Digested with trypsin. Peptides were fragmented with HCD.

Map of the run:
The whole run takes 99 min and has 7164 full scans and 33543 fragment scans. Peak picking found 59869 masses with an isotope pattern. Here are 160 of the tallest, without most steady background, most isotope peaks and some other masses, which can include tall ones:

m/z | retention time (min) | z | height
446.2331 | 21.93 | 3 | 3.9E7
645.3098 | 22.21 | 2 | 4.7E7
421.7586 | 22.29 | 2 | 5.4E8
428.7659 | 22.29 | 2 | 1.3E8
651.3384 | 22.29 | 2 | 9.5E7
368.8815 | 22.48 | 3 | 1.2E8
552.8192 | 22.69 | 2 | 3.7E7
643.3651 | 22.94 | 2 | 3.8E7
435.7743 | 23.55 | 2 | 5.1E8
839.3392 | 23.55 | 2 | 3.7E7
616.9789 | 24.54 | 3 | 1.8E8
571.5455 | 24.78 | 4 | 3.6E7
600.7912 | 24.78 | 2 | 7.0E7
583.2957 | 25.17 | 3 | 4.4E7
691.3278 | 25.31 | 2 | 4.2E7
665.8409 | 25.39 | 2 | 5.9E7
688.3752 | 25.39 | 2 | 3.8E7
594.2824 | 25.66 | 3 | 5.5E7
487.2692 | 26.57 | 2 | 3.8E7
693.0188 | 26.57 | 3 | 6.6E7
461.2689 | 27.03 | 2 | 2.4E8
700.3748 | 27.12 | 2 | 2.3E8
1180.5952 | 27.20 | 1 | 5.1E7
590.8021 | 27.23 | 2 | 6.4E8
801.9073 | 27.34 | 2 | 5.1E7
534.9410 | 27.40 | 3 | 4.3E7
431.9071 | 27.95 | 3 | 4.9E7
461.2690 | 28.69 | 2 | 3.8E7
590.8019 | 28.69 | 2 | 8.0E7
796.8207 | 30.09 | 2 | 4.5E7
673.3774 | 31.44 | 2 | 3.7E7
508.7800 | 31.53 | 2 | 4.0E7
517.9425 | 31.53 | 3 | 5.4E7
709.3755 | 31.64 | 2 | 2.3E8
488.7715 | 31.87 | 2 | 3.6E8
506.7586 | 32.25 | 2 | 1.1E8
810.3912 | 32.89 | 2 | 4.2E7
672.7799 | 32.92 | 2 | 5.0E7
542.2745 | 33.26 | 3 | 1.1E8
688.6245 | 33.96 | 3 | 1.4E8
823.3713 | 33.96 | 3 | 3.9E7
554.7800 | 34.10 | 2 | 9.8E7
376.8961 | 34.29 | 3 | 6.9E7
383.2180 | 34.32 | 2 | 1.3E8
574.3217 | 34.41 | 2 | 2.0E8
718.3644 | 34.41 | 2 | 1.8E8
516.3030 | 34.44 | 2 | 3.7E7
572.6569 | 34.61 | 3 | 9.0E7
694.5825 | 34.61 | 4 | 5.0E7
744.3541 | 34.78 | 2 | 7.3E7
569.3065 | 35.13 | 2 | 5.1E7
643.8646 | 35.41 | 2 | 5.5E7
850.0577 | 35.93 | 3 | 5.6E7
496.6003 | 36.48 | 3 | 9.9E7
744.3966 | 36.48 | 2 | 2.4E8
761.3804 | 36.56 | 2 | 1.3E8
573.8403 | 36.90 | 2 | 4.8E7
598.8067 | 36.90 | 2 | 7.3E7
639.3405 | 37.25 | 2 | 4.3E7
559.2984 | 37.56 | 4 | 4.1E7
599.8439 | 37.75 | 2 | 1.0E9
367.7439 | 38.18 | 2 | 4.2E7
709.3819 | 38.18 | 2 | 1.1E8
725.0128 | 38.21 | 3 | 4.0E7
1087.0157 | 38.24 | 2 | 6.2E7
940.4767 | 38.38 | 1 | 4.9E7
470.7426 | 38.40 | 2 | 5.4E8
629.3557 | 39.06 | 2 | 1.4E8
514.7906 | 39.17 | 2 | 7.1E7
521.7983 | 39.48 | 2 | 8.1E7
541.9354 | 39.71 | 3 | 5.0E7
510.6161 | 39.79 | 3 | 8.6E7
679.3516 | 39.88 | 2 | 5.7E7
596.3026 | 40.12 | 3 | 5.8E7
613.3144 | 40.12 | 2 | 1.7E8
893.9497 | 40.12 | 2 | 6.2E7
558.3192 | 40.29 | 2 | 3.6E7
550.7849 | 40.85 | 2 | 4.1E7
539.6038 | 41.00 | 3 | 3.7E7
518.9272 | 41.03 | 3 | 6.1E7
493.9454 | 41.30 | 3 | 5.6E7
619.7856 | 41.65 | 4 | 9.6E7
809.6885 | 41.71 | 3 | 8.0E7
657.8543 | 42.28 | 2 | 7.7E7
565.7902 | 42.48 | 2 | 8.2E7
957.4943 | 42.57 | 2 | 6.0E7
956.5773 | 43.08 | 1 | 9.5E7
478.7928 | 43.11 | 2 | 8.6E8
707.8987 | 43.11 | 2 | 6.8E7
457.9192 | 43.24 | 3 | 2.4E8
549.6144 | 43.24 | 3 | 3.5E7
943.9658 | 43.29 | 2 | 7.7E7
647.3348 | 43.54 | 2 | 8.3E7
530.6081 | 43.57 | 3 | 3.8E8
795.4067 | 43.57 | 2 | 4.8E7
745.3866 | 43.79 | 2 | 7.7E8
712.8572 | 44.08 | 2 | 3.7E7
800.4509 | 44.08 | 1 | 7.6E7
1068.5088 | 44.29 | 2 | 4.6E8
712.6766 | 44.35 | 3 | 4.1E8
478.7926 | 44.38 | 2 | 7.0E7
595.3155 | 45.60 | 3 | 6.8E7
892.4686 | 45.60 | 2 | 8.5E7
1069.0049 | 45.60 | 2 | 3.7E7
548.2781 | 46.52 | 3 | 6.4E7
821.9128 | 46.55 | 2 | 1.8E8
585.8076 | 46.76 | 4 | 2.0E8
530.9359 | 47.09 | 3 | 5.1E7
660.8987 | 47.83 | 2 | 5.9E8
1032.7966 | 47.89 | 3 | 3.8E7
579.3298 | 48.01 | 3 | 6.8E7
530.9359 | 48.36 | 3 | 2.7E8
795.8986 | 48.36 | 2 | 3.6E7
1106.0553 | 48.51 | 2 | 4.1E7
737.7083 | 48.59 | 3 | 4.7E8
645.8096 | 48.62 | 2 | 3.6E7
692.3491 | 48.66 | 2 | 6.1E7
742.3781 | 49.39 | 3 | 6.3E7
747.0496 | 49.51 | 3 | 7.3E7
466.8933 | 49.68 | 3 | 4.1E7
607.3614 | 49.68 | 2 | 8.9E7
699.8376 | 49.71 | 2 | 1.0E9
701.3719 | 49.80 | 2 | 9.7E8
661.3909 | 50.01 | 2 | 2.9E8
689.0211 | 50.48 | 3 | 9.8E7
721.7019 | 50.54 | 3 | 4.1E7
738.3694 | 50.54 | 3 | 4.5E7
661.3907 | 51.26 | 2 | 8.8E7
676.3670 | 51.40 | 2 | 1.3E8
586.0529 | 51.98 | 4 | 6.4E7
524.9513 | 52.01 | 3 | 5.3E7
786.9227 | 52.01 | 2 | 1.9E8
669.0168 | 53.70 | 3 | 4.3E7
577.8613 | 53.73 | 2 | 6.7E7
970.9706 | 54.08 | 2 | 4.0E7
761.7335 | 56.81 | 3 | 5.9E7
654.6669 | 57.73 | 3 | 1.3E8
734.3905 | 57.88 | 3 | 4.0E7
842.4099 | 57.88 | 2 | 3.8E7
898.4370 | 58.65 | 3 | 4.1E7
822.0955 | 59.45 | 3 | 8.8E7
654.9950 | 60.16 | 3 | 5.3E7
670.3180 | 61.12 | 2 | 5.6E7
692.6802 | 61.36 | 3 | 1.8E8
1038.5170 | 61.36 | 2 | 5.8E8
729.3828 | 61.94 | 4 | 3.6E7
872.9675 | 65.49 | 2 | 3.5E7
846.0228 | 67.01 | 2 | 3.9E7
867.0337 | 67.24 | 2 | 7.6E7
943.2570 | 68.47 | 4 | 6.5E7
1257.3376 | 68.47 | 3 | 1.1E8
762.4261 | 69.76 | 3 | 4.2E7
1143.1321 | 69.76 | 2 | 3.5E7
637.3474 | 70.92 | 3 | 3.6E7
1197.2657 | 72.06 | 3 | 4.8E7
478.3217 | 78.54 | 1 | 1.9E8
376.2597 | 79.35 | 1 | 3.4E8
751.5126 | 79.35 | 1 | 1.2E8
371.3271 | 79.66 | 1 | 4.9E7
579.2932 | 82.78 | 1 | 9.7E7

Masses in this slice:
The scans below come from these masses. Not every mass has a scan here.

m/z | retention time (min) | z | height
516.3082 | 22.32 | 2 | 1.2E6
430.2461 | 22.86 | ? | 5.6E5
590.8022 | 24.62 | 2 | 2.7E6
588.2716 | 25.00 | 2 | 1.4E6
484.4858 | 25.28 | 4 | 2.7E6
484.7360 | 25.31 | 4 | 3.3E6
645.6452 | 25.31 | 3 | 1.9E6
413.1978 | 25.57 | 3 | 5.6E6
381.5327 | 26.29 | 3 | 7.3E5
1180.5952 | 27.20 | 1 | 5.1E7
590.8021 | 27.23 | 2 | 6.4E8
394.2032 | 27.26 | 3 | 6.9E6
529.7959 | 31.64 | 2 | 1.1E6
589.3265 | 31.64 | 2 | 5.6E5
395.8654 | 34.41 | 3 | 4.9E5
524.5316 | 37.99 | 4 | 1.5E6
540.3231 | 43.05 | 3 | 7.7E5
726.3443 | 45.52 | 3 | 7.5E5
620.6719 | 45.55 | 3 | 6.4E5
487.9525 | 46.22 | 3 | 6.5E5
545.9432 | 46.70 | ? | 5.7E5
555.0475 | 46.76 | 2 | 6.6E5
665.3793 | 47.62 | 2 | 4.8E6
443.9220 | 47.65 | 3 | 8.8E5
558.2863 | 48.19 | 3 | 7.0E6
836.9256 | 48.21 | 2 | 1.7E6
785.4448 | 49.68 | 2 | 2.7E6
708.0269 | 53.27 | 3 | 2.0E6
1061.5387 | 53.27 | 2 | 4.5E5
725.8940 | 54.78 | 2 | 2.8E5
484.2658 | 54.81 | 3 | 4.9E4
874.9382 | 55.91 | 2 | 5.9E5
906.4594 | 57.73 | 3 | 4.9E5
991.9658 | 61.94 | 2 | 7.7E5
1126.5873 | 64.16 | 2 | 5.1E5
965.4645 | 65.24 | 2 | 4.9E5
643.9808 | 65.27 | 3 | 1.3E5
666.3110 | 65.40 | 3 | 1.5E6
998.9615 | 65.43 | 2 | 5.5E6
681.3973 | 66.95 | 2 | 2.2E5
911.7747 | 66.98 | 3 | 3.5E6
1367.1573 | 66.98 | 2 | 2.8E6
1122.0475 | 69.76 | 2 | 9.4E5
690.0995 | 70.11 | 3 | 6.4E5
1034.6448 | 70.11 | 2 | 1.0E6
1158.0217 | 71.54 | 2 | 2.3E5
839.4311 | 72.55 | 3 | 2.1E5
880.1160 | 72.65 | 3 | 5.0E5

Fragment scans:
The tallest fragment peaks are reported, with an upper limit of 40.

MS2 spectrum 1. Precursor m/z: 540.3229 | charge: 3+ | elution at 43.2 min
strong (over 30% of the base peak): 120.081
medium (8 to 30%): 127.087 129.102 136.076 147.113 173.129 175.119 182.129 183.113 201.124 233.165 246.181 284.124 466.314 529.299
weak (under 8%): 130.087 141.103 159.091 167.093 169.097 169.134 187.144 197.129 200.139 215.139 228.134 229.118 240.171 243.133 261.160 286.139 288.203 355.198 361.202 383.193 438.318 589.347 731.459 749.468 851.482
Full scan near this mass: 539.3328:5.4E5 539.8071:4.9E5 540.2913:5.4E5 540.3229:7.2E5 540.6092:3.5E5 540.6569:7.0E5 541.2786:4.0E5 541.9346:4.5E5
Match: RPLVPVSIEVPADVK
Certainty: highly likely, 90%
Runners-up: none in contention
Ion assignments: 129.102 y1-18; 284.124 internal PAD; 175.119 b3-18^2+; 466.314 b4; 529.299 y5; 147.113 y1; 246.181 y2; 130.087 y1-17; 383.193 internal VPAD; 749.468 b7; 731.459 b7-18; 438.318 a4; 286.139 internal ADV

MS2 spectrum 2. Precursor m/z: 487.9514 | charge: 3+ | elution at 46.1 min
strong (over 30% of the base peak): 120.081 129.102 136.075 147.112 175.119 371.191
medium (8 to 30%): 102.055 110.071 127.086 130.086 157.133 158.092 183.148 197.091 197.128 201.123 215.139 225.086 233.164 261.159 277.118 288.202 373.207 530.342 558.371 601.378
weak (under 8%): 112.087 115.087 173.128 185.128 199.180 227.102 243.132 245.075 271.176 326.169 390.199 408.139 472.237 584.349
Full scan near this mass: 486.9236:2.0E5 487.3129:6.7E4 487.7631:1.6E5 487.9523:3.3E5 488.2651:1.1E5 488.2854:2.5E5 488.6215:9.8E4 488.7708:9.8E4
Match: VKYDELLAAK(+43.01)LR
Certainty: about even, 40%
Runners-up: none of these [about even, 60%]
Ion assignments: 136.075 imm(Y); 175.119 y1; 601.378 y5; 102.055 imm(E); 530.342 y4; 158.092 y1-17; 288.202 y2; 584.349 y5-17; 408.139 internal YDE; 271.176 y2-17; 112.087 imm(R-17)

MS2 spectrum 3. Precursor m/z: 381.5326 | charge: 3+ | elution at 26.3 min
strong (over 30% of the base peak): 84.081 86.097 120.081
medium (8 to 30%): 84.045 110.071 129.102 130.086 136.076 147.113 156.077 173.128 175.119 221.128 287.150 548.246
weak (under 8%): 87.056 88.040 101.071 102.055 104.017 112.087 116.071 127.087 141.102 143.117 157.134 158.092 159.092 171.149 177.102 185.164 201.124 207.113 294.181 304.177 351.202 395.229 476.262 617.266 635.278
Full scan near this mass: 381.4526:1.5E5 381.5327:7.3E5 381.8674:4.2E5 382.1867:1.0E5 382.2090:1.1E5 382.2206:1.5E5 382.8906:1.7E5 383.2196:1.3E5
Match: FREDSLTFK
Certainty: highly likely, 85%
Runners-up: FRDESLTFK [less likely, 15%]
More than one peptide fits the precursor and some of the fragments.
Ion assignments (top candidate): 86.097 imm(L/I); 120.081 imm(F); 84.081 imm(K-17); 129.102 y1-18; 147.113 y1; 130.086 y1-17; 548.246 b4; 173.128 internal SL-28; 84.045 imm(E-18); 287.150 b2-17; 294.181 y2; 102.055 imm(E); 395.229 y3; 635.278 b5; 304.177 b2; 112.087 imm(R-17); 201.124 internal SL; 617.266 b5-18; 88.040 imm(D)

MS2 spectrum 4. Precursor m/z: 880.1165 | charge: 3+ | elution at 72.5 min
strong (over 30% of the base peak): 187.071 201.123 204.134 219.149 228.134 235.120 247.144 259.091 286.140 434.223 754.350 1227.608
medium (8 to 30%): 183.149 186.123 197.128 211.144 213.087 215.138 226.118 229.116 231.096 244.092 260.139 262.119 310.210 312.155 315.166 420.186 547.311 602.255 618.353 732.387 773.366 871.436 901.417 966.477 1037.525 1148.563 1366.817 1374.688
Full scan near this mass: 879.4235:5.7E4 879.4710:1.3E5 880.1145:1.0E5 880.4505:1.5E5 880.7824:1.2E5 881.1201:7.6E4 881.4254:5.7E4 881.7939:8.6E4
Match: VFVQPHYLENFVQASFNALTEGK
Certainty: almost certain, 99%
Runners-up: none in contention
Ion assignments: 247.144 b2; 219.149 a2; 235.120 internal PH; 434.223 y4; 204.134 y2; 228.134 internal VQ; 1227.608 b10; 754.350 internal PHYLEN; 187.071 internal EG; 197.128 internal LT-18; 315.166 y3-18; 213.087 internal TE-18; 215.138 internal LT; 732.387 y7; 1374.688 b11; 186.123 y2-18; 1037.525 y10; 966.477 y9; 244.092 internal EN; 547.311 y5; 1148.563 y11-17; 231.096 internal TE; 871.436 b7; 618.353 y6; 262.119 internal NF; 420.186 internal ASFN; 226.118 internal QP

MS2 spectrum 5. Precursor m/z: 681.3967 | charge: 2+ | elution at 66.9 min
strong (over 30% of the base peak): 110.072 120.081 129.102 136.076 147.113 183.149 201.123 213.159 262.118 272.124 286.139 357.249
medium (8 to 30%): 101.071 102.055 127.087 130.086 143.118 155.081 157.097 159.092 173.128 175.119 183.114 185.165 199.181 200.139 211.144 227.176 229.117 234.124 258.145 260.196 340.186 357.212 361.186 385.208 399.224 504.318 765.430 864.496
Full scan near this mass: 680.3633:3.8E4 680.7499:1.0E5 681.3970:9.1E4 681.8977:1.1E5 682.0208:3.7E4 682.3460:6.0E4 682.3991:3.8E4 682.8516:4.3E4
Match: VGDILVFNFPLK
Certainty: almost certain, 99%
Runners-up: none in contention
Ion assignments: 272.124 b3; 120.081 imm(F); 357.249 y3; 129.102 a2; 201.123 internal DI-28; 147.113 y1; 183.149 internal PL-28; 262.118 internal FN; 286.139 internal GDI; 213.159 internal LV; 185.165 internal LV-28; 157.097 b2; 211.144 internal PL; 504.318 y4; 130.086 y1-17; 260.196 y2; 357.212 a4; 765.430 y6; 199.181 internal IL-28; 227.176 internal IL; 361.186 internal VFN; 229.117 internal DI; 864.496 y7; 385.208 b4; 234.124 internal FN-28; 399.224 internal GDIL

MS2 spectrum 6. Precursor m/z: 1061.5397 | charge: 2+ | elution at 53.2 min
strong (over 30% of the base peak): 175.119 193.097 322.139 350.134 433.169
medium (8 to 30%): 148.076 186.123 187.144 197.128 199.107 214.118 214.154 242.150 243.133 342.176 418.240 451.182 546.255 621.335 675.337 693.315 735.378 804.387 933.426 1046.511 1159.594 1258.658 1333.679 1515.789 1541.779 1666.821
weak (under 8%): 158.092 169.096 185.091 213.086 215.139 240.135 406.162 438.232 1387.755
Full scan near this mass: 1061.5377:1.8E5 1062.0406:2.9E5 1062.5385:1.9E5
Match: NVQIFADNSNLAVNPSYVR isolated at M+1
Certainty: highly likely, 90%
Runners-up: none in contention
Ion assignments: 175.119 y1; 342.176 b3; 186.123 a2; 214.118 b2; 621.335 y5; 735.378 y6; 1333.679 y12; 1666.821 y15; 158.092 y1-17; 438.232 b4-17

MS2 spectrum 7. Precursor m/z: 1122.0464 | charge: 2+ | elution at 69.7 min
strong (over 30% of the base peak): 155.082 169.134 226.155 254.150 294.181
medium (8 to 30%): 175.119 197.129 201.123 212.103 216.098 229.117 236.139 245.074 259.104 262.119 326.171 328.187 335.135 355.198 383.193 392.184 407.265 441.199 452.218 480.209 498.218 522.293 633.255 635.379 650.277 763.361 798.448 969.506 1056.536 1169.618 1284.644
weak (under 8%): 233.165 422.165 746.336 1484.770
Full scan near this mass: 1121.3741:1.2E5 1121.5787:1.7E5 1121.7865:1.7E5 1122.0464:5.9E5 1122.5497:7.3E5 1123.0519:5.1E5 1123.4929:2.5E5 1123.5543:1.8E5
Match: GPVEDFNTVDLSGNYLDLFK
Certainty: almost certain, 99%
Runners-up: none in contention
Ion assignments: 155.082 b2; 169.134 internal PV-28; 294.181 y2; 254.150 b3; 226.155 a3; 522.293 y4; 441.199 internal PVED; 407.265 y3; 197.129 internal PV; 229.117 internal VE; 326.171 internal PVE; 1056.536 y9; 1284.644 y11; 383.193 b4; 498.218 b5; 201.123 internal TV; 635.379 y5; 1169.618 y10; 392.184 internal YLD; 236.139 b3-18; 335.135 internal GNY; 969.506 y8; 216.098 internal NT; 328.187 internal VDL; 480.209 b5-18; 259.104 internal SGN; 262.119 internal FN; 798.448 y6; 355.198 a4; 1484.770 y13; 422.165 internal SGNY

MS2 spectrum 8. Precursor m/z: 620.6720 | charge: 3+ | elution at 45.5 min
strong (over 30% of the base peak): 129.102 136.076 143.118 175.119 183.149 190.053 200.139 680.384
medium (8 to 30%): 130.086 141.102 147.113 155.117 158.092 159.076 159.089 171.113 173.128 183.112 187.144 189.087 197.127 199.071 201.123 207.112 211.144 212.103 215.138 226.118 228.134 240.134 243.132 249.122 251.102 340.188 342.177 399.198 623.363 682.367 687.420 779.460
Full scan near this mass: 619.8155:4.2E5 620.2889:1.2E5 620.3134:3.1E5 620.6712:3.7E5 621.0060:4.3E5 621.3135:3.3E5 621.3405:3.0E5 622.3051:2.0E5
Match: (+57.02)-IGNPLEEGTLVGPLHTR
Certainty: highly likely, 85%
Runners-up: none of these [less likely, 15%]
Ion assignments: 143.118 a1; 175.119 y1; 680.384 y6; 200.139 a2; 228.134 b2; 342.177 b3; 158.092 y1-17; 623.363 y5; 340.188 internal PLE; 171.113 b1

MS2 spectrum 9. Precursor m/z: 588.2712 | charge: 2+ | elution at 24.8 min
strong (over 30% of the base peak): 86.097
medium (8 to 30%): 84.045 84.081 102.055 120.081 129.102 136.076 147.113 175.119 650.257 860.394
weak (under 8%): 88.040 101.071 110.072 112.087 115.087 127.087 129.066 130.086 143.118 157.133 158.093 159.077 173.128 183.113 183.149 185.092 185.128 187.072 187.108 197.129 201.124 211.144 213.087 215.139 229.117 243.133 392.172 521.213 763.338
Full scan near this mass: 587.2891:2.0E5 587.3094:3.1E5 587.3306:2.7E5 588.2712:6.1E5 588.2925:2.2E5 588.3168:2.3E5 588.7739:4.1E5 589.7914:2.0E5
Match: ISDPLEEGC(+57.02)R
Certainty: almost certain, 99%
Runners-up: none in contention
Ion assignments: 86.097 imm(L/I); 175.119 y1; 860.394 y7; 84.045 imm(E-18); 102.055 imm(E); 650.257 y5; 183.149 internal PL-28; 173.128 a2; 763.338 y6; 392.172 y3; 201.124 b2; 521.213 y4; 215.139 internal LE-28; 243.133 internal LE; 185.092 internal DP-28; 158.093 y1-17; 211.144 internal PL; 112.087 imm(R-17); 88.040 imm(D); 183.113 b2-18; 213.087 internal DP; 159.077 internal EG-28; 187.072 internal EG

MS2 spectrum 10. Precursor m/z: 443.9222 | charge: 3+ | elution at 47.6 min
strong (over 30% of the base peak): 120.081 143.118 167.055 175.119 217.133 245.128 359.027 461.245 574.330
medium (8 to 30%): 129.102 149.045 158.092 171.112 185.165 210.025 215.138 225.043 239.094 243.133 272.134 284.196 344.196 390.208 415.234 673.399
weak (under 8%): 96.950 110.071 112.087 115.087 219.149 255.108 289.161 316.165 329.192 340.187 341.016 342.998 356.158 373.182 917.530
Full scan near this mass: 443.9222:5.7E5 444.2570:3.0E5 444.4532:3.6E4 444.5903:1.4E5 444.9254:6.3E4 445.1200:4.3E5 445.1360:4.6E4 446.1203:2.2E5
Match: AVIEPFVIATNR
Certainty: almost certain, 99%
Runners-up: none in contention
Ion assignments: 120.081 imm(F); 461.245 y4; 143.118 a2; 574.330 y5; 245.128 internal PF; 175.119 y1; 217.133 internal PF-28; 390.208 y3; 171.112 b2; 673.399 y6; 344.196 internal PFV; 272.134 y2-17; 284.196 b3; 243.133 internal IE; 158.092 y1-17; 215.138 internal IE-28; 112.087 imm(R-17); 289.161 y2; 340.187 internal IEP; 373.182 y3-17

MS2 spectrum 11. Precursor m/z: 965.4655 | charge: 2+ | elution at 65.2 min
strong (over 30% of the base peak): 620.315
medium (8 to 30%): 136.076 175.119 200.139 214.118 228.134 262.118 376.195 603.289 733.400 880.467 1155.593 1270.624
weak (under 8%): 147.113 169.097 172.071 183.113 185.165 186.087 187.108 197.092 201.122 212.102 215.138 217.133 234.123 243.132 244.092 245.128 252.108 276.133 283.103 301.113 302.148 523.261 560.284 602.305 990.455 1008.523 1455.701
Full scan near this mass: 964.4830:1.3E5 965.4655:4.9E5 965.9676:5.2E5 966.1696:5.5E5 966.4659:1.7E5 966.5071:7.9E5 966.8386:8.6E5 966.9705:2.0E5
Match: VNFNGQDFQFIPFGSGR
Certainty: almost certain, 99%
Runners-up: none in contention
Ion assignments: 620.315 y6; 214.118 b2; 175.119 y1; 1155.593 y10; 603.289 y6-17; 880.467 y8; 733.400 y7; 262.118 internal NF; 1270.624 y11; 376.195 y4; 1455.701 y13; 301.113 internal GQD; 1008.523 y9; 276.133 internal FQ; 172.071 internal NG; 234.123 internal NF-28; 186.087 internal GQ; 302.148 y3-17; 217.133 internal PF-28; 197.092 b2-17; 523.261 y5; 602.305 y6-18; 244.092 internal QD; 245.128 internal PF

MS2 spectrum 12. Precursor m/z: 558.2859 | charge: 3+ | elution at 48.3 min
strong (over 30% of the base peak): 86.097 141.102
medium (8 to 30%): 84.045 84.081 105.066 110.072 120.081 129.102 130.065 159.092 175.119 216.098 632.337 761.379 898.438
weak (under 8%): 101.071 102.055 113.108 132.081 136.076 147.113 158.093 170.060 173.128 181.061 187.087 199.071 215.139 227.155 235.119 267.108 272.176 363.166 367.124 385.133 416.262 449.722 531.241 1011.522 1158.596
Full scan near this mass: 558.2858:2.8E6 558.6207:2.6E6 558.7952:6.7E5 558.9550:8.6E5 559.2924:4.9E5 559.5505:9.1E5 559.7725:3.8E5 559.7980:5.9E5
Match: IWSQFLHESEAGLR
Certainty: almost certain, 98%
Runners-up: none in contention
Ion assignments: 86.097 imm(L/I); 110.072 imm(H); 120.081 imm(F); 216.098 internal SQ; 159.092 imm(W); 175.119 y1; 84.045 imm(E-18); 898.438 y8; 761.379 y7; 632.337 y6; 101.071 imm(Q); 102.055 imm(E); 272.176 a2; 416.262 y4; 363.166 internal SQF; 449.722 y8^2+; 1011.522 y9; 158.093 y1-17; 267.108 internal HE; 1158.596 y10

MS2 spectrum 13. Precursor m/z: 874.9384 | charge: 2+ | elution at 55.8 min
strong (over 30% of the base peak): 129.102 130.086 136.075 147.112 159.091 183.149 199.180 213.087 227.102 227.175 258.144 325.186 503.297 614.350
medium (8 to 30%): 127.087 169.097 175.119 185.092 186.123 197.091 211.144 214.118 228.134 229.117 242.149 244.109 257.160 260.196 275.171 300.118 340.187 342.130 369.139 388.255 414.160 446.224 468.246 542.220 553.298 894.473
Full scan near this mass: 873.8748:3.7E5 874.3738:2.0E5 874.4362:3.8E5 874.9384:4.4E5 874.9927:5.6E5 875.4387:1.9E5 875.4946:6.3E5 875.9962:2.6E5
Match: VNPDSNQVYLDGWLK isolated at M+1
Certainty: more likely than not, 80%
Runners-up: none of these [less likely, 20%]
Ion assignments: 129.102 y1-18; 147.112 y1; 136.075 imm(Y); 130.086 y1-17; 159.091 imm(W); 503.297 y4; 214.118 b2; 260.196 y2; 894.473 y7; 300.118 internal PDS; 186.123 a2; 414.160 internal NPDS; 542.220 internal PDSNQ; 197.091 b2-17

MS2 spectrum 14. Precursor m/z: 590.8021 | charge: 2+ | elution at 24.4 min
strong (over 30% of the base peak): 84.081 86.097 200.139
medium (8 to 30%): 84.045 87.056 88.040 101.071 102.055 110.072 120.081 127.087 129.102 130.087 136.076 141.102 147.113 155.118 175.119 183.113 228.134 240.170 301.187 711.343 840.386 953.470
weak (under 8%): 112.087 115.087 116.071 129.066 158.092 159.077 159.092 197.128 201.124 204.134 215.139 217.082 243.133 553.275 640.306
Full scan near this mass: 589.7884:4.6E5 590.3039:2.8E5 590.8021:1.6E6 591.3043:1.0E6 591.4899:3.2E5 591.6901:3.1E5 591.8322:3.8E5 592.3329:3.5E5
Match: NILEASYNTR
Certainty: almost certain, 99%
Runners-up: none in contention
Ion assignments: 86.097 imm(L/I); 200.139 a2; 175.119 y1; 228.134 b2; 136.076 imm(Y); 84.045 imm(E-18); 953.470 y8; 102.055 imm(E); 711.343 y6; 840.386 y7; 87.056 a1; 158.092 y1-17; 215.139 internal LE-28; 640.306 y5; 112.087 imm(R-17); 243.133 internal LE; 159.077 internal AS; 553.275 y4

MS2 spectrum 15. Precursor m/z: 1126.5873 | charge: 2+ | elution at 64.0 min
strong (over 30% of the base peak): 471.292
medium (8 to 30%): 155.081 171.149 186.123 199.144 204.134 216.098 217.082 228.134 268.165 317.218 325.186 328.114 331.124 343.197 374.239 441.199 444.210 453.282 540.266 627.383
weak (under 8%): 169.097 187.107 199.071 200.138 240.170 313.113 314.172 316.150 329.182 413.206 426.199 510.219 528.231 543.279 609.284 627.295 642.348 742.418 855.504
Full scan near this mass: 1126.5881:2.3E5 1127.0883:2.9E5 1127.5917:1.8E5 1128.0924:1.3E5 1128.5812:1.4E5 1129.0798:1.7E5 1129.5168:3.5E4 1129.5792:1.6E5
Match: VVDTNLESPDDLVLDGVPGIGK
Certainty: highly likely, 90%
Runners-up: none in contention
Ion assignments: 471.292 y5; 204.134 y2; 155.081 internal PG; 171.149 a2; 328.114 internal PDD; 268.165 internal PGI; 331.124 internal DTN; 441.199 internal PDDL; 216.098 internal TN; 217.082 internal DT; 199.144 b2; 317.218 y3; 374.239 y4; 540.266 internal PDDLV; 325.186 internal PGIG; 444.210 internal DTNL; 228.134 internal NL; 186.123 y2-18; 627.383 y7; 313.113 internal DTN-18; 314.172 b3; 855.504 y9; 329.182 internal TNL; 200.138 internal NL-28; 199.071 internal DT-18; 742.418 y8; 316.150 internal VDT; 642.348 b6; 187.107 y2-17

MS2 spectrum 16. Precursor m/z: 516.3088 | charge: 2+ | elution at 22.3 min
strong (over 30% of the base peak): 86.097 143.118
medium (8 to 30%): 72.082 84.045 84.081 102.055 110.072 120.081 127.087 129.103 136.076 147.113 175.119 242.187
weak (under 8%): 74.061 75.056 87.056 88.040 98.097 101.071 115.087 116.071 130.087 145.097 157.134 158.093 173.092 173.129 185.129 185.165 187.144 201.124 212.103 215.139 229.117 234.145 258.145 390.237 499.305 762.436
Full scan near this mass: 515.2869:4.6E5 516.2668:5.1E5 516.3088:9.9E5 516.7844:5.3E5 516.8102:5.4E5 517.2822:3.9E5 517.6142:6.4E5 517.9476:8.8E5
Match: (+57.02)-IVATSLGVSK
Certainty: about even, 40%
Runners-up: none of these [about even, 60%]
Ion assignments: 86.097 imm(L/I); 143.118 a1; 84.081 imm(K-17); 129.103 y1-18; 72.082 imm(V); 242.187 a2; 147.113 y1; 130.087 y1-17; 234.145 y2; 74.061 imm(T); 201.124 internal SL; 173.129 internal SL-28; 173.092 internal AT; 258.145 internal SLG; 145.097 internal AT-28; 390.237 y4; 762.436 y8

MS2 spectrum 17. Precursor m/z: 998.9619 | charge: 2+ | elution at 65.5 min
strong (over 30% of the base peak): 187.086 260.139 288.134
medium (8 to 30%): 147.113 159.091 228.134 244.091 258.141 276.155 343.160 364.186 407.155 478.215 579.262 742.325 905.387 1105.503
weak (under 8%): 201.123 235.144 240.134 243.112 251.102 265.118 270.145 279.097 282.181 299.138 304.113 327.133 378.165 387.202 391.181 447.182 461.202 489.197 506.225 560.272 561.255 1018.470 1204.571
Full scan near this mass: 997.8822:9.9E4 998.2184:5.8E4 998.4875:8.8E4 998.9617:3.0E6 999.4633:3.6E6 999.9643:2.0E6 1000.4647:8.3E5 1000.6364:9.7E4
Match: TWVQDYVSLYYTSDEK
Certainty: almost certain, 99%
Runners-up: none in contention
Ion assignments: 288.134 b2; 260.139 a2; 579.262 y5; 742.325 y6; 478.215 y4; 276.155 y2; 159.091 imm(W); 343.160 internal VQD; 244.091 internal QD; 258.141 y2-18; 905.387 y7; 1105.503 y9; 228.134 internal VQ; 407.155 internal QDY; 364.186 internal SLY; 147.113 y1; 391.181 y3; 279.097 internal DY; 387.202 b3; 299.138 internal YY-28; 327.133 internal YY; 201.123 internal SL; 1204.571 y10; 265.118 internal YT; 378.165 internal DYV; 251.102 internal DY-28; 561.255 y5-18; 1018.470 y8; 506.225 internal VQDY; 304.113 internal TSD

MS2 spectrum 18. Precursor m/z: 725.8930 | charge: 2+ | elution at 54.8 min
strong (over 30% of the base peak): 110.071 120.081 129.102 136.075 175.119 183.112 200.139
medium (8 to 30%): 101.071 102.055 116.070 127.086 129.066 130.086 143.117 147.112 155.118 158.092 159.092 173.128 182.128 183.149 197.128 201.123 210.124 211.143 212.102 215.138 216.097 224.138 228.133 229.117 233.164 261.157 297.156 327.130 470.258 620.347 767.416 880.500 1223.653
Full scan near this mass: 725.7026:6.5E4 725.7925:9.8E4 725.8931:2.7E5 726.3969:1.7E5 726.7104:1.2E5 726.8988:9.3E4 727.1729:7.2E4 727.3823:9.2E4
Match: QVSQQIFNFAIR
Certainty: highly likely, 90%
Runners-up: none in contention
Ion assignments: 120.081 imm(F); 175.119 y1; 200.139 a2; 101.071 a1; 767.416 y6; 1223.653 y10; 228.133 b2; 158.092 y1-17; 880.500 y7; 210.124 b2-18; 297.156 b3-18; 620.347 y5

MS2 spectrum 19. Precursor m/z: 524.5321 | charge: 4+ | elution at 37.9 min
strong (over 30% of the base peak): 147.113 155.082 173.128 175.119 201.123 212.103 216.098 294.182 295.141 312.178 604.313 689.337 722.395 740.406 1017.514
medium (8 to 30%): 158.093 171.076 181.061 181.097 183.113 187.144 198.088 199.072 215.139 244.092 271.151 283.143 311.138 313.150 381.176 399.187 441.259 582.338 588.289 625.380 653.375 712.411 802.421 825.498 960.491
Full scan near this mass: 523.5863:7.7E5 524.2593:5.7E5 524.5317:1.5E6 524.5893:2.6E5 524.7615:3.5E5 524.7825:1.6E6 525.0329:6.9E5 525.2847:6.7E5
Match: GGRPTLASLQPGGTITFEHR
Certainty: almost certain, 99%
Runners-up: none in contention
Ion assignments: 175.119 y1; 312.178 y2; 689.337 y5; 173.128 internal SL-28; 740.406 b8; 722.395 b8-18; 216.098 internal GGT; 1017.514 y9; 212.103 internal PGG; 201.123 internal SL; 155.082 internal PG; 712.411 a8; 271.151 b3; 588.289 y4; 653.375 b7; 802.421 y6; 313.150 internal PGGT; 582.338 b6; 158.093 y1-17; 960.491 y8; 187.144 internal TL-28; 198.088 internal GGT-18; 215.139 internal TL; 183.113 internal SL-18; 625.380 a7

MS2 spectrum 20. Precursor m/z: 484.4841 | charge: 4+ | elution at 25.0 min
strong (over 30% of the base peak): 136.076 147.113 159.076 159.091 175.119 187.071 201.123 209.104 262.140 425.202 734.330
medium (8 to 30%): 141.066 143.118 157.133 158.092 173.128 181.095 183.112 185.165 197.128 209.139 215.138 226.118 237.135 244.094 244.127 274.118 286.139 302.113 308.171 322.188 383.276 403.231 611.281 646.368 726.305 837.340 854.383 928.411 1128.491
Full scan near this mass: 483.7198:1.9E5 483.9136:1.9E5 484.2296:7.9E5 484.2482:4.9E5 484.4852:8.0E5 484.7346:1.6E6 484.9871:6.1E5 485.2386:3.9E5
Match: TGEVIAHVAEGHSEDIDR
Certainty: highly likely, 90%
Runners-up: none in contention
Ion assignments: 175.119 y1; 734.330 y6; 159.076 b2; 403.231 y3; 1128.491 y10; 141.066 b2-18; 308.171 internal AHV; 322.188 internal IAH; 158.092 y1-17; 286.139 internal GEV; 928.411 y8

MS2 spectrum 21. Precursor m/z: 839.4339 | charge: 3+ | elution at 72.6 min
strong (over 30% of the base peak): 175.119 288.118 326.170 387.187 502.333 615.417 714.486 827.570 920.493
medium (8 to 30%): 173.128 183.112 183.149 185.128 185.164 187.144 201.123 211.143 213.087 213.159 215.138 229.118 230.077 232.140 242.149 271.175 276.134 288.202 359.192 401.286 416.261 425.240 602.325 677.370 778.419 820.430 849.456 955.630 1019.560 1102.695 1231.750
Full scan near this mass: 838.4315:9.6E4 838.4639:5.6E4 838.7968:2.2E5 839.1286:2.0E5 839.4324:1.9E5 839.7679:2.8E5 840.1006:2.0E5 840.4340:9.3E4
Match: TGEVPDPTSTDNAEFQLVLTIIR
Certainty: almost certain, 99%
Runners-up: none in contention
Ion assignments: 288.118 b3; 326.170 internal EVP; 175.119 y1; 714.486 y6; 615.417 y5; 827.570 y7; 387.187 b4; 502.333 y4; 276.134 internal FQ; 955.630 y8; 1102.695 y9; 229.118 internal EV; 201.123 internal EV-28; 215.138 internal LT; 213.087 internal PD; 271.175 y2-17; 187.144 internal LT-28; 213.159 internal LV; 185.164 internal LV-28; 401.286 y3; 288.202 y2; 230.077 internal DN; 359.192 a4
Probable co-eluting peptide: LAGTSSVINNLPLDVVAATFNLQR (3+, m/z 838.46): 185.128 b2; 242.149 b3; 416.261 y3; 677.370 y5; 778.419 y6; 849.456 y7; 920.493 y8; 1019.560 y9

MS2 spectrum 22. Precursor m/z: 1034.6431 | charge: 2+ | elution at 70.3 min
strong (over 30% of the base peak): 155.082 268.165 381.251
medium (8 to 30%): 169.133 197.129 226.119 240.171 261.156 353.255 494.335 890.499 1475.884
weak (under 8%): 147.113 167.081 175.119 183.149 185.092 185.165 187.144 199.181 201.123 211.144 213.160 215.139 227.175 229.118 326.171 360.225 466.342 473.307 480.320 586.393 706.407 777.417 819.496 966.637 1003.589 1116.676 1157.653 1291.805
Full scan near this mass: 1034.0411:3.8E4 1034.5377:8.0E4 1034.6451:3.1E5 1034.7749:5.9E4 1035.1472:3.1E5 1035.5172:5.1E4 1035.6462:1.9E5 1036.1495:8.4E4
Match: IVPGLLPSPVEGPIILIVNK
Certainty: almost certain, 99%
Runners-up: none in contention
Ion assignments: 261.156 y2; 1475.884 y14; 185.165 a2; 360.225 y3; 966.637 y9; 213.160 b2; 147.113 y1; 1291.805 y12; 473.307 y4; 480.320 b5; 586.393 y5

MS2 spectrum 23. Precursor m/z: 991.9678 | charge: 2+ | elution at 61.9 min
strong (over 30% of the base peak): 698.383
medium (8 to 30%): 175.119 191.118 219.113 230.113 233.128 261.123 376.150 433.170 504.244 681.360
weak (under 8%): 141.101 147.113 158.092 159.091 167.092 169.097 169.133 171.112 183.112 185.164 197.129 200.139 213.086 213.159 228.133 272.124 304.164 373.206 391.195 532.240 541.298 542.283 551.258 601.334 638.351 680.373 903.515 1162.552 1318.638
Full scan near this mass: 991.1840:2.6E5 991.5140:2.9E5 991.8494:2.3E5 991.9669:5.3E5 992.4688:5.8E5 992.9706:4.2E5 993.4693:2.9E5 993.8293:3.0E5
Match: FAAPYDGVYWDPPLSER
Certainty: almost certain, 99%
Runners-up: none in contention
Ion assignments: 698.383 y6; 376.150 internal PYD; 233.128 internal PY-28; 175.119 y1; 219.113 b2; 433.170 internal PYDG; 191.118 a2; 681.360 y6-17; 261.123 internal PY; 169.097 internal AP; 1162.552 y9; 680.373 y6-18; 159.091 imm(W); 304.164 y2; 213.086 internal DP; 532.240 internal PYDGV; 601.334 y5; 391.195 y3; 141.101 internal AP-28; 158.092 y1-17; 272.124 internal DGV; 1318.638 y11

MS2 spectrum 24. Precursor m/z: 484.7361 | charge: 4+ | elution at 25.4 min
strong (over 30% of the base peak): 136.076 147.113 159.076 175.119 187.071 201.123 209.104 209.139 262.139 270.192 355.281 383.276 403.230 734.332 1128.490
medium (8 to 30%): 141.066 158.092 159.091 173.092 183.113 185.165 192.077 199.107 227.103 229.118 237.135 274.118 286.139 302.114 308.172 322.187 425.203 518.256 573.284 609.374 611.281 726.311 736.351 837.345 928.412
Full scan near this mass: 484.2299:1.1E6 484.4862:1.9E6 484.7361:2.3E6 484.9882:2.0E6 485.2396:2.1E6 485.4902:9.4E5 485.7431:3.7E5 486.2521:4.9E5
Match: TGEVIAHVAEGHSEDIDR isolated at M+1
Certainty: highly likely, 90%
Runners-up: none in contention
Ion assignments: 175.119 y1; 159.076 b2; 734.332 y6; 1128.490 y10; 403.230 y3; 141.066 b2-18; 308.172 internal AHV; 322.187 internal IAH; 286.139 internal GEV; 518.256 y4; 928.412 y8; 158.092 y1-17

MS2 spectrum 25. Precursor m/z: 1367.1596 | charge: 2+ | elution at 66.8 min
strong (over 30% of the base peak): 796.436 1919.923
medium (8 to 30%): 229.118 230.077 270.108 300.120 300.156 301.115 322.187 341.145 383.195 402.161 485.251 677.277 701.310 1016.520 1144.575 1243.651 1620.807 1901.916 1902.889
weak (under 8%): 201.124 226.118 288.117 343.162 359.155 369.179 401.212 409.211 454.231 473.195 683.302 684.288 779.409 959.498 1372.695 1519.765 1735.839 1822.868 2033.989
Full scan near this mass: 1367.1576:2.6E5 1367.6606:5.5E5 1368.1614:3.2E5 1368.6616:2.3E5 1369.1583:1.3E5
Match: LDATANDIPSDTFEVQGYPTLYFR
Certainty: almost certain, 99%
Runners-up: none in contention
Ion assignments: 1919.923 y16; 796.436 y6; 1620.807 y13; 301.115 internal AND; 402.161 internal TAND; 229.118 b2; 1016.520 y8; 1144.575 y9; 270.108 internal DAT-18; 1243.651 y10; 300.156 b3; 383.195 b4-18; 230.077 internal ND; 1902.889 y16-17; 701.310 b7; 485.251 y3; 300.120 internal PSD; 322.187 y2; 1901.916 y16-18; 677.277 internal PSDTFE; 343.162 internal NDI; 201.124 a2; 288.117 internal DAT; 959.498 y7; 684.288 b7-17; 683.302 b7-18; 454.231 b5-18; 779.409 y6-17; 1372.695 y11; 1735.839 y14; 359.155 internal DATA; 1519.765 y12; 1822.868 y15

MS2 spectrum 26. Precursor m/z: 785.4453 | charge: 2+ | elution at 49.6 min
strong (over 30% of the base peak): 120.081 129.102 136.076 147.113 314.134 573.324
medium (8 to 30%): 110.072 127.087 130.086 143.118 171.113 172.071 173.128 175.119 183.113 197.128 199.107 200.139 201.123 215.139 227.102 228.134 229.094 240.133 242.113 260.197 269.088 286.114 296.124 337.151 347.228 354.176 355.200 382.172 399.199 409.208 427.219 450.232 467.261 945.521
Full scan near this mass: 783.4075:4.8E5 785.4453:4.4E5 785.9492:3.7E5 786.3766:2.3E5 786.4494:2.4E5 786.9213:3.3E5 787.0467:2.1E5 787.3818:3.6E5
Match: LGNNLLTGTIPESIK
Certainty: almost certain, 99%
Runners-up: none in contention
Ion assignments: 573.324 y5; 129.102 y1-18; 314.134 internal PES; 147.113 y1; 347.228 y3; 382.172 b4-17; 130.086 y1-17; 296.124 internal PES-18; 171.113 b2; 427.219 internal IPES; 286.114 internal GNN; 945.521 y9; 143.118 a2; 260.197 y2; 399.199 b4

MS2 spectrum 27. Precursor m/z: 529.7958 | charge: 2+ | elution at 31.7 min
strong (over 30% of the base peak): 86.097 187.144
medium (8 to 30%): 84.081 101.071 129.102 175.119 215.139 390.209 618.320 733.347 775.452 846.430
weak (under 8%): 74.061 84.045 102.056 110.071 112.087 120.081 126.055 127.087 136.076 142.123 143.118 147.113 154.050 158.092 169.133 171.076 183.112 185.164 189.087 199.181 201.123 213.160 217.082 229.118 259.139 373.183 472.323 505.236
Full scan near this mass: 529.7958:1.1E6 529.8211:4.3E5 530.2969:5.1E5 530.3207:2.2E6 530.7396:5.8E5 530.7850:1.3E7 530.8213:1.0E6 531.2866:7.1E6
Match: SEQEIALLR
Certainty: highly likely, 90%
Runners-up: none in contention
Ion assignments: 86.097 imm(L/I); 101.071 imm(Q); 175.119 y1; 189.087 a2; 84.045 imm(E-18); 158.092 y1-17; 102.056 imm(E); 217.082 b2; 112.087 imm(R-17); 472.323 y4
Probable co-eluting peptide: TLLDIDNTR (2+, m/z 530.78): 215.139 b2; 390.209 y3; 505.236 y4; 618.320 y5; 733.347 y6; 846.430 y7

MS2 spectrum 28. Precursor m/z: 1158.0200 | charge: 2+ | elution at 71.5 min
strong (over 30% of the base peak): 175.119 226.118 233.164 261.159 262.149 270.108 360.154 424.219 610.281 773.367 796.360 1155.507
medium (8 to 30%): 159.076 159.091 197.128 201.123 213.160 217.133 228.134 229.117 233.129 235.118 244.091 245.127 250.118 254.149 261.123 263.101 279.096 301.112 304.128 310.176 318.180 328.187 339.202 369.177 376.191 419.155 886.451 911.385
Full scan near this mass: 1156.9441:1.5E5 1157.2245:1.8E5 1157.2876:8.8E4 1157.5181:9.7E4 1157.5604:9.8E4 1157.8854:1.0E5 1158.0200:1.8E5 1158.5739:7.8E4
Match: FLGTYDFDSLPFDWGENYK isolated at M+1
Certainty: highly likely, 90%
Runners-up: none in contention
Ion assignments: 233.164 a2; 1155.507 y9; 360.154 internal PFD; 796.360 y6; 261.159 b2; 610.281 y5; 424.219 y3; 301.112 internal GEN; 911.385 y7; 318.180 b3; 310.176 y2; 159.091 imm(W)

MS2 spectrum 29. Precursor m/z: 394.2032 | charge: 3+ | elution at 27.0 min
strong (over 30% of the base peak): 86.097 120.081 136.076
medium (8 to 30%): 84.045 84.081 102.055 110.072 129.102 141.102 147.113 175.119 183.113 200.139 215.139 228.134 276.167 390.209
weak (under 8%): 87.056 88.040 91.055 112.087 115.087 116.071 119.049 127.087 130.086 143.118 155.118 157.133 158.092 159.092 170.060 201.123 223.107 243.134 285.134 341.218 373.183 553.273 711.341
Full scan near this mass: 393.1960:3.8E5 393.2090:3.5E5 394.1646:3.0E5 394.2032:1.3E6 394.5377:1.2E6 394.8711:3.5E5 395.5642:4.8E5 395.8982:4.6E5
The same neutral mass as scan 14, in a different charge state, but 3 min later. Shared peaks include that scan's b2, y1, y4 and y6.
Match: NILEASYNTR
Certainty: almost certain, 99%
Runners-up: none in contention
Ion assignments: 86.097 imm(L/I); 136.076 imm(Y); 175.119 y1; 200.139 a2; 390.209 y3; 228.134 b2; 84.045 imm(E-18); 102.055 imm(E); 215.139 internal LE-28; 276.167 y2; 373.183 y3-17; 87.056 a1; 158.092 y1-17; 243.134 internal LE; 553.273 y4; 112.087 imm(R-17); 341.218 b3; 711.341 y6

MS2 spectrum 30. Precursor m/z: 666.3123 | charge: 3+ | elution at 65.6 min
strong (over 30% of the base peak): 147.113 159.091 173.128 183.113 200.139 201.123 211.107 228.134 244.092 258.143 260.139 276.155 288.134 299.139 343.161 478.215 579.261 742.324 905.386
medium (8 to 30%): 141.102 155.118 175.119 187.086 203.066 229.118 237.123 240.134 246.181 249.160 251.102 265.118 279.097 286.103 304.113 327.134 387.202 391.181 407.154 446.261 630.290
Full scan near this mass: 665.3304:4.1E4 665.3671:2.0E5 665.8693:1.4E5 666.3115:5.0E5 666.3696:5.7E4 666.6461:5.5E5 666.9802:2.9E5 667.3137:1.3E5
The same neutral mass as scan 17, at another charge and at about the same time. Recurring here: scan 17's b3, y1, y2, y3, y4, y5, y6 and y7.
Match: TWVQDYVSLYYTSDEK
Certainty: almost certain, 99%
Runners-up: none in contention
Ion assignments: 288.134 b2; 200.139 internal VQ-28; 260.139 a2; 258.143 y2-18; 276.155 y2; 579.261 y5; 228.134 internal VQ; 343.161 internal VQD; 742.324 y6; 173.128 internal SL-28; 147.113 y1; 478.215 y4; 159.091 imm(W); 299.139 internal YY-28; 905.386 y7; 201.123 internal SL; 183.113 internal SL-18; 244.092 internal QD; 391.181 y3; 387.202 b3; 630.290 b5; 327.134 internal YY; 265.118 internal YT; 251.102 internal DY-28; 407.154 internal QDY; 237.123 internal YT-28; 203.066 internal SD; 286.103 internal TSD-18; 304.113 internal TSD; 279.097 internal DY

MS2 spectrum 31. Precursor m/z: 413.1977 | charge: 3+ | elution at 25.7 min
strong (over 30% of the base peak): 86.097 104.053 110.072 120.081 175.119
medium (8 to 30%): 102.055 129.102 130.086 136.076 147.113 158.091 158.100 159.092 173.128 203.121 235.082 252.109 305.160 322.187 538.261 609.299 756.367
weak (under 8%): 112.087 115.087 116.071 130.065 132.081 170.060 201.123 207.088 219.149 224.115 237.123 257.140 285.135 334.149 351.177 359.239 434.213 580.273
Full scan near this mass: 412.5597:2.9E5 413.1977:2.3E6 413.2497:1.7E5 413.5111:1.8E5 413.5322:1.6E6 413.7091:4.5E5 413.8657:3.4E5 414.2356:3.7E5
Match: MVNHFASEFR
Certainty: almost certain, 99%
Runners-up: none in contention
Ion assignments: 120.081 imm(F); 110.072 imm(H); 104.053 imm(M); 175.119 y1; 322.187 y2; 609.299 y5; 756.367 y6; 203.121 a2; 252.109 internal NH; 102.055 imm(E); 538.261 y4; 305.160 y2-17; 158.091 y1-17; 257.140 internal HF-28; 112.087 imm(R-17); 285.135 internal HF; 224.115 internal NH-28; 351.177 internal VNH

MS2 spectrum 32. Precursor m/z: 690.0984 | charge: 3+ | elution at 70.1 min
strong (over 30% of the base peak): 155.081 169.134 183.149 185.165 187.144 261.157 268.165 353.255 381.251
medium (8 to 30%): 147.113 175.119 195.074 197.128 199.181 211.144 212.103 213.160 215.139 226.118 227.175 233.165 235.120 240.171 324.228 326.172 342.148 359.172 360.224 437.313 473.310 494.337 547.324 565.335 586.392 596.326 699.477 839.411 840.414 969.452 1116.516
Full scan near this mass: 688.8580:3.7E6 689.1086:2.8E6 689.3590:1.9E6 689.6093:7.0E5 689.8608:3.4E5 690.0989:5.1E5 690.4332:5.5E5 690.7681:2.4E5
The same neutral mass as scan 22, in a different charge state and at about the same time. Recurring here: that scan's b2, y1, y2, y3, y4 and y5.
Match: IVPGLLPSPVEGPIILIVNK
Certainty: highly likely, 90%
Runners-up: none in contention
Ion assignments: 268.165 internal PGL; 185.165 a2; 261.157 y2; 381.251 internal PGLL; 565.335 internal PGLLPS; 360.224 y3; 699.477 y6; 586.392 y5; 213.160 b2; 326.172 internal PVE; 473.310 y4; 147.113 y1; 324.228 internal LLP; 437.313 internal PIIL

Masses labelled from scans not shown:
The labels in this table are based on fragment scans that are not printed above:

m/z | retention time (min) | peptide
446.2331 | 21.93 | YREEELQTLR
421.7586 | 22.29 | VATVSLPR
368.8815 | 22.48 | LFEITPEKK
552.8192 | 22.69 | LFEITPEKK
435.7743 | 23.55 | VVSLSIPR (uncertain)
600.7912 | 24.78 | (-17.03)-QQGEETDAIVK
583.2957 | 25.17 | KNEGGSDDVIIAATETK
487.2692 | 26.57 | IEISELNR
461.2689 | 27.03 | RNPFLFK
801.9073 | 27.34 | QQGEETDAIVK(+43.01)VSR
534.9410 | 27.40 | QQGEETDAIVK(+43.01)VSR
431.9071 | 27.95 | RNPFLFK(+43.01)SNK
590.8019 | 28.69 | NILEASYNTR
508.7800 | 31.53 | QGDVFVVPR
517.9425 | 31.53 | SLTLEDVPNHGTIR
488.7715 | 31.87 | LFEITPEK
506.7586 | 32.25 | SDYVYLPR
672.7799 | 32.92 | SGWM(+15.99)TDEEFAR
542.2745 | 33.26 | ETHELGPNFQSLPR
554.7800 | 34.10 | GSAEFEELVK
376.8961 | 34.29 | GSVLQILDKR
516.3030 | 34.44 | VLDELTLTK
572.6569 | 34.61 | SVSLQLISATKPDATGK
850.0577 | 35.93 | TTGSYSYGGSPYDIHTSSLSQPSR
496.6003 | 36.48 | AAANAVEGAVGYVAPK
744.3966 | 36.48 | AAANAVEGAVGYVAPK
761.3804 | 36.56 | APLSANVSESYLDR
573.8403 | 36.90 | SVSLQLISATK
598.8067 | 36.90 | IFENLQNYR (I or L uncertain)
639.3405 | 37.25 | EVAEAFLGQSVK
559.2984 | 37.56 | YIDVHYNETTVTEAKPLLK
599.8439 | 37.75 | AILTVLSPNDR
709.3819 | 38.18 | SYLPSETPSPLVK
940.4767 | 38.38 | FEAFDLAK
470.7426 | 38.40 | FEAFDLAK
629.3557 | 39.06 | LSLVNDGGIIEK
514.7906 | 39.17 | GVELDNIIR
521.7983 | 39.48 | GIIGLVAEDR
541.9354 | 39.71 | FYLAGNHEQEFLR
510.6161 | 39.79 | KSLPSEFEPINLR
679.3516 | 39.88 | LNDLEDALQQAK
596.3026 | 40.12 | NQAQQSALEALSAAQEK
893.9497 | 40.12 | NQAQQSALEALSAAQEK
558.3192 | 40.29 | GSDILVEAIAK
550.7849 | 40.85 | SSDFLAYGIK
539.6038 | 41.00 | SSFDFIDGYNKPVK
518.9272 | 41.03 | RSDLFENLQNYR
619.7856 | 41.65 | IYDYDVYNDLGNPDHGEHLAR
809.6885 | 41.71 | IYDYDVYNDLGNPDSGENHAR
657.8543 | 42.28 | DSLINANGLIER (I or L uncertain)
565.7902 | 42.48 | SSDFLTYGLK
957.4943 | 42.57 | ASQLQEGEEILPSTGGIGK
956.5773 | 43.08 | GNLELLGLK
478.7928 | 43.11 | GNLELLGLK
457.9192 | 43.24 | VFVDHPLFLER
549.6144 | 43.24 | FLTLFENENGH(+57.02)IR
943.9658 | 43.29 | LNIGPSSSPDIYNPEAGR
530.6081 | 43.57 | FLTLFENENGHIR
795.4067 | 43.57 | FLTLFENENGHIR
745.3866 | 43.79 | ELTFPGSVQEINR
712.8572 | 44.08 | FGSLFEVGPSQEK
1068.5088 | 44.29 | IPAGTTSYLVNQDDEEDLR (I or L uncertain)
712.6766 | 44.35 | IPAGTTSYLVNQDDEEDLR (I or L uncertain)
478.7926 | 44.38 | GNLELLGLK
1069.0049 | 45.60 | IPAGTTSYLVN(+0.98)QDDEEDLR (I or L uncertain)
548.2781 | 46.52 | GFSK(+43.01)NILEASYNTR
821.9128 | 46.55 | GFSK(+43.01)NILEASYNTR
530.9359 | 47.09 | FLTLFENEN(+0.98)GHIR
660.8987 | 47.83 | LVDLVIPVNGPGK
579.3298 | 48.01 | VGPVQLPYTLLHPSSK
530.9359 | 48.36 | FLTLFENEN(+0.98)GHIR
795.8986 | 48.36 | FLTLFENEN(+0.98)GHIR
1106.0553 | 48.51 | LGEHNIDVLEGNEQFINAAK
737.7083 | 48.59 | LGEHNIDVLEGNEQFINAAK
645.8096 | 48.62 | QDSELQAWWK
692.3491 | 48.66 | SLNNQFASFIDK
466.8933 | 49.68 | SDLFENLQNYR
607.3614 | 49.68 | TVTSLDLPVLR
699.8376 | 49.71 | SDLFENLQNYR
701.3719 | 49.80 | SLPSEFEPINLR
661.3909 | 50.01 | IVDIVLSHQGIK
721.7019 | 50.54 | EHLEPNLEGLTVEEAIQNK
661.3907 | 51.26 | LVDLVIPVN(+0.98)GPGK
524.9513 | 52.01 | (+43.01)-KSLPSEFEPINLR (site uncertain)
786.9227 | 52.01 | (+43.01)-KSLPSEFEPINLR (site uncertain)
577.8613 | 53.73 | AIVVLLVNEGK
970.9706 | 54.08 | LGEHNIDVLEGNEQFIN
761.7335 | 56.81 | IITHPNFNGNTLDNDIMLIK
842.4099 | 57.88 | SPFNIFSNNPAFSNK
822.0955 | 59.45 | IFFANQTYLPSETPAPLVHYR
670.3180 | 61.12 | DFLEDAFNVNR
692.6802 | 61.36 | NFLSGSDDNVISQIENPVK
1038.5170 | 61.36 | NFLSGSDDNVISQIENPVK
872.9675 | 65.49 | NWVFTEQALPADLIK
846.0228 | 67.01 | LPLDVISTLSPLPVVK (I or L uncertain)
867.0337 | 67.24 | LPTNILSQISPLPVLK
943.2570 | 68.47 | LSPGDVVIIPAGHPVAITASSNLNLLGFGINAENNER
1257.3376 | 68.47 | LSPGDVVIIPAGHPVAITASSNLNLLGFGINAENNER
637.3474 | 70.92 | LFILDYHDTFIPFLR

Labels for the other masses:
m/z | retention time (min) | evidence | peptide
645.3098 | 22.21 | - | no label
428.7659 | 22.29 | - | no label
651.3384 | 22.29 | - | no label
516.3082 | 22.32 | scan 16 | (+57.02)-IVATSLGVSK (only a guess)
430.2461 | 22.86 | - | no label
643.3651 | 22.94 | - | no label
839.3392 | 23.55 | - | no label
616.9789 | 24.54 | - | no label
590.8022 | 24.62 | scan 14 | NILEASYNTR
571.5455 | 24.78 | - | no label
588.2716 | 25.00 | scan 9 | ISDPLEEGC(+57.02)R
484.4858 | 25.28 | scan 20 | TGEVIAHVAEGHSEDIDR
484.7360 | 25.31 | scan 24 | TGEVIAHVAEGHSEDIDR isolated at M+1
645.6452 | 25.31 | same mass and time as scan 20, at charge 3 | TGEVIAHVAEGHSEDIDR
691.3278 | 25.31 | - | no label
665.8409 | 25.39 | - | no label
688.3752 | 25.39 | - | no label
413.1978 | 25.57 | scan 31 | MVNHFASEFR
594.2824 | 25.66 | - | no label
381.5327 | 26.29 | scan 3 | FREDSLTFK
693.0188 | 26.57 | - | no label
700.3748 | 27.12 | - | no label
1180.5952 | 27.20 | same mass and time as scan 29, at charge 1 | NILEASYNTR
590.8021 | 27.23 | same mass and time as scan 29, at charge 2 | NILEASYNTR
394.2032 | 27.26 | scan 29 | NILEASYNTR
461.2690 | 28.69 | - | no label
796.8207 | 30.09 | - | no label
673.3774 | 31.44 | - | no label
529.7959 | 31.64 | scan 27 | SEQEIALLR
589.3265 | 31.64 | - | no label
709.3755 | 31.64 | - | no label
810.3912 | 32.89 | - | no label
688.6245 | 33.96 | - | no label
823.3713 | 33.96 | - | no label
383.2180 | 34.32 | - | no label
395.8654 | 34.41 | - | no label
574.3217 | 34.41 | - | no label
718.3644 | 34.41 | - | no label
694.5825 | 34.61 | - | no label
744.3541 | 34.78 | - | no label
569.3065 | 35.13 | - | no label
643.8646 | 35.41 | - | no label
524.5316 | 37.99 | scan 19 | GGRPTLASLQPGGTITFEHR
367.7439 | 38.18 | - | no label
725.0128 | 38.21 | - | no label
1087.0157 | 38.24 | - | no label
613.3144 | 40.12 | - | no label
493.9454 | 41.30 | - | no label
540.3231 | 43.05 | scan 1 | RPLVPVSIEVPADVK
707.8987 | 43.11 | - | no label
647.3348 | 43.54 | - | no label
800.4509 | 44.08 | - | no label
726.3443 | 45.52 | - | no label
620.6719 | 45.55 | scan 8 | (+57.02)-IGNPLEEGTLVGPLHTR
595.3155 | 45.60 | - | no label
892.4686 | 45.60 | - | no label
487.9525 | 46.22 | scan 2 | VKYDELLAAK(+43.01)LR (only a guess)
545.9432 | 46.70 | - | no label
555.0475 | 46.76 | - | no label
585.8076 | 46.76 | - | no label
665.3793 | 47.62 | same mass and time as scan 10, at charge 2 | AVIEPFVIATNR
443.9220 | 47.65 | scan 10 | AVIEPFVIATNR
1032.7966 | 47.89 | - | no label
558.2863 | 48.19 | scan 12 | IWSQFLHESEAGLR
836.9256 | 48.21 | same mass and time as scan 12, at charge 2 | IWSQFLHESEAGLR
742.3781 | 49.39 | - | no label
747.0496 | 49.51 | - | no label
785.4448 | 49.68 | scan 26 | LGNNLLTGTIPESIK
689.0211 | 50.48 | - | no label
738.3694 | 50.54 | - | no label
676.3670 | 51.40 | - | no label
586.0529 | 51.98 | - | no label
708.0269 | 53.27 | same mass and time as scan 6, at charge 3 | NVQIFADNSNLAVNPSYVR isolated at M+1
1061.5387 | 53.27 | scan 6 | NVQIFADNSNLAVNPSYVR isolated at M+1
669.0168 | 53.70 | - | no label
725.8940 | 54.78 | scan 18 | QVSQQIFNFAIR
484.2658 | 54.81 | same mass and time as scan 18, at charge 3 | QVSQQIFNFAIR
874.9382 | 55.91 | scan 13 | VNPDSNQVYLDGWLK isolated at M+1 (uncertain)
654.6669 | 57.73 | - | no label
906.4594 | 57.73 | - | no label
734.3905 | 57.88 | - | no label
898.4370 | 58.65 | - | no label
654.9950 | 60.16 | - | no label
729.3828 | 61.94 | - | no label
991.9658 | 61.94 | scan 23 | FAAPYDGVYWDPPLSER
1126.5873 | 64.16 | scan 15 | VVDTNLESPDDLVLDGVPGIGK
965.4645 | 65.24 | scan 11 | VNFNGQDFQFIPFGSGR
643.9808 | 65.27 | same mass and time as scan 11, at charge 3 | VNFNGQDFQFIPFGSGR
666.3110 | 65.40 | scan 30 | TWVQDYVSLYYTSDEK
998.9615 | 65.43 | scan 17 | TWVQDYVSLYYTSDEK
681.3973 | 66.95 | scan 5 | VGDILVFNFPLK
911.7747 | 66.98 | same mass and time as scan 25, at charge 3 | LDATANDIPSDTFEVQGYPTLYFR
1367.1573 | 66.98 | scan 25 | LDATANDIPSDTFEVQGYPTLYFR
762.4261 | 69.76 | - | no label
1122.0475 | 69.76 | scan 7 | GPVEDFNTVDLSGNYLDLFK
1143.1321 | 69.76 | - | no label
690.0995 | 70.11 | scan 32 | IVPGLLPSPVEGPIILIVNK
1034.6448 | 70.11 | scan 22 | IVPGLLPSPVEGPIILIVNK
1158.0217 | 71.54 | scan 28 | FLGTYDFDSLPFDWGENYK isolated at M+1
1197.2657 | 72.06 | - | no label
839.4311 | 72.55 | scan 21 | TGEVPDPTSTDNAEFQLVLTIIR
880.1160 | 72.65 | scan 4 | VFVQPHYLENFVQASFNALTEGK
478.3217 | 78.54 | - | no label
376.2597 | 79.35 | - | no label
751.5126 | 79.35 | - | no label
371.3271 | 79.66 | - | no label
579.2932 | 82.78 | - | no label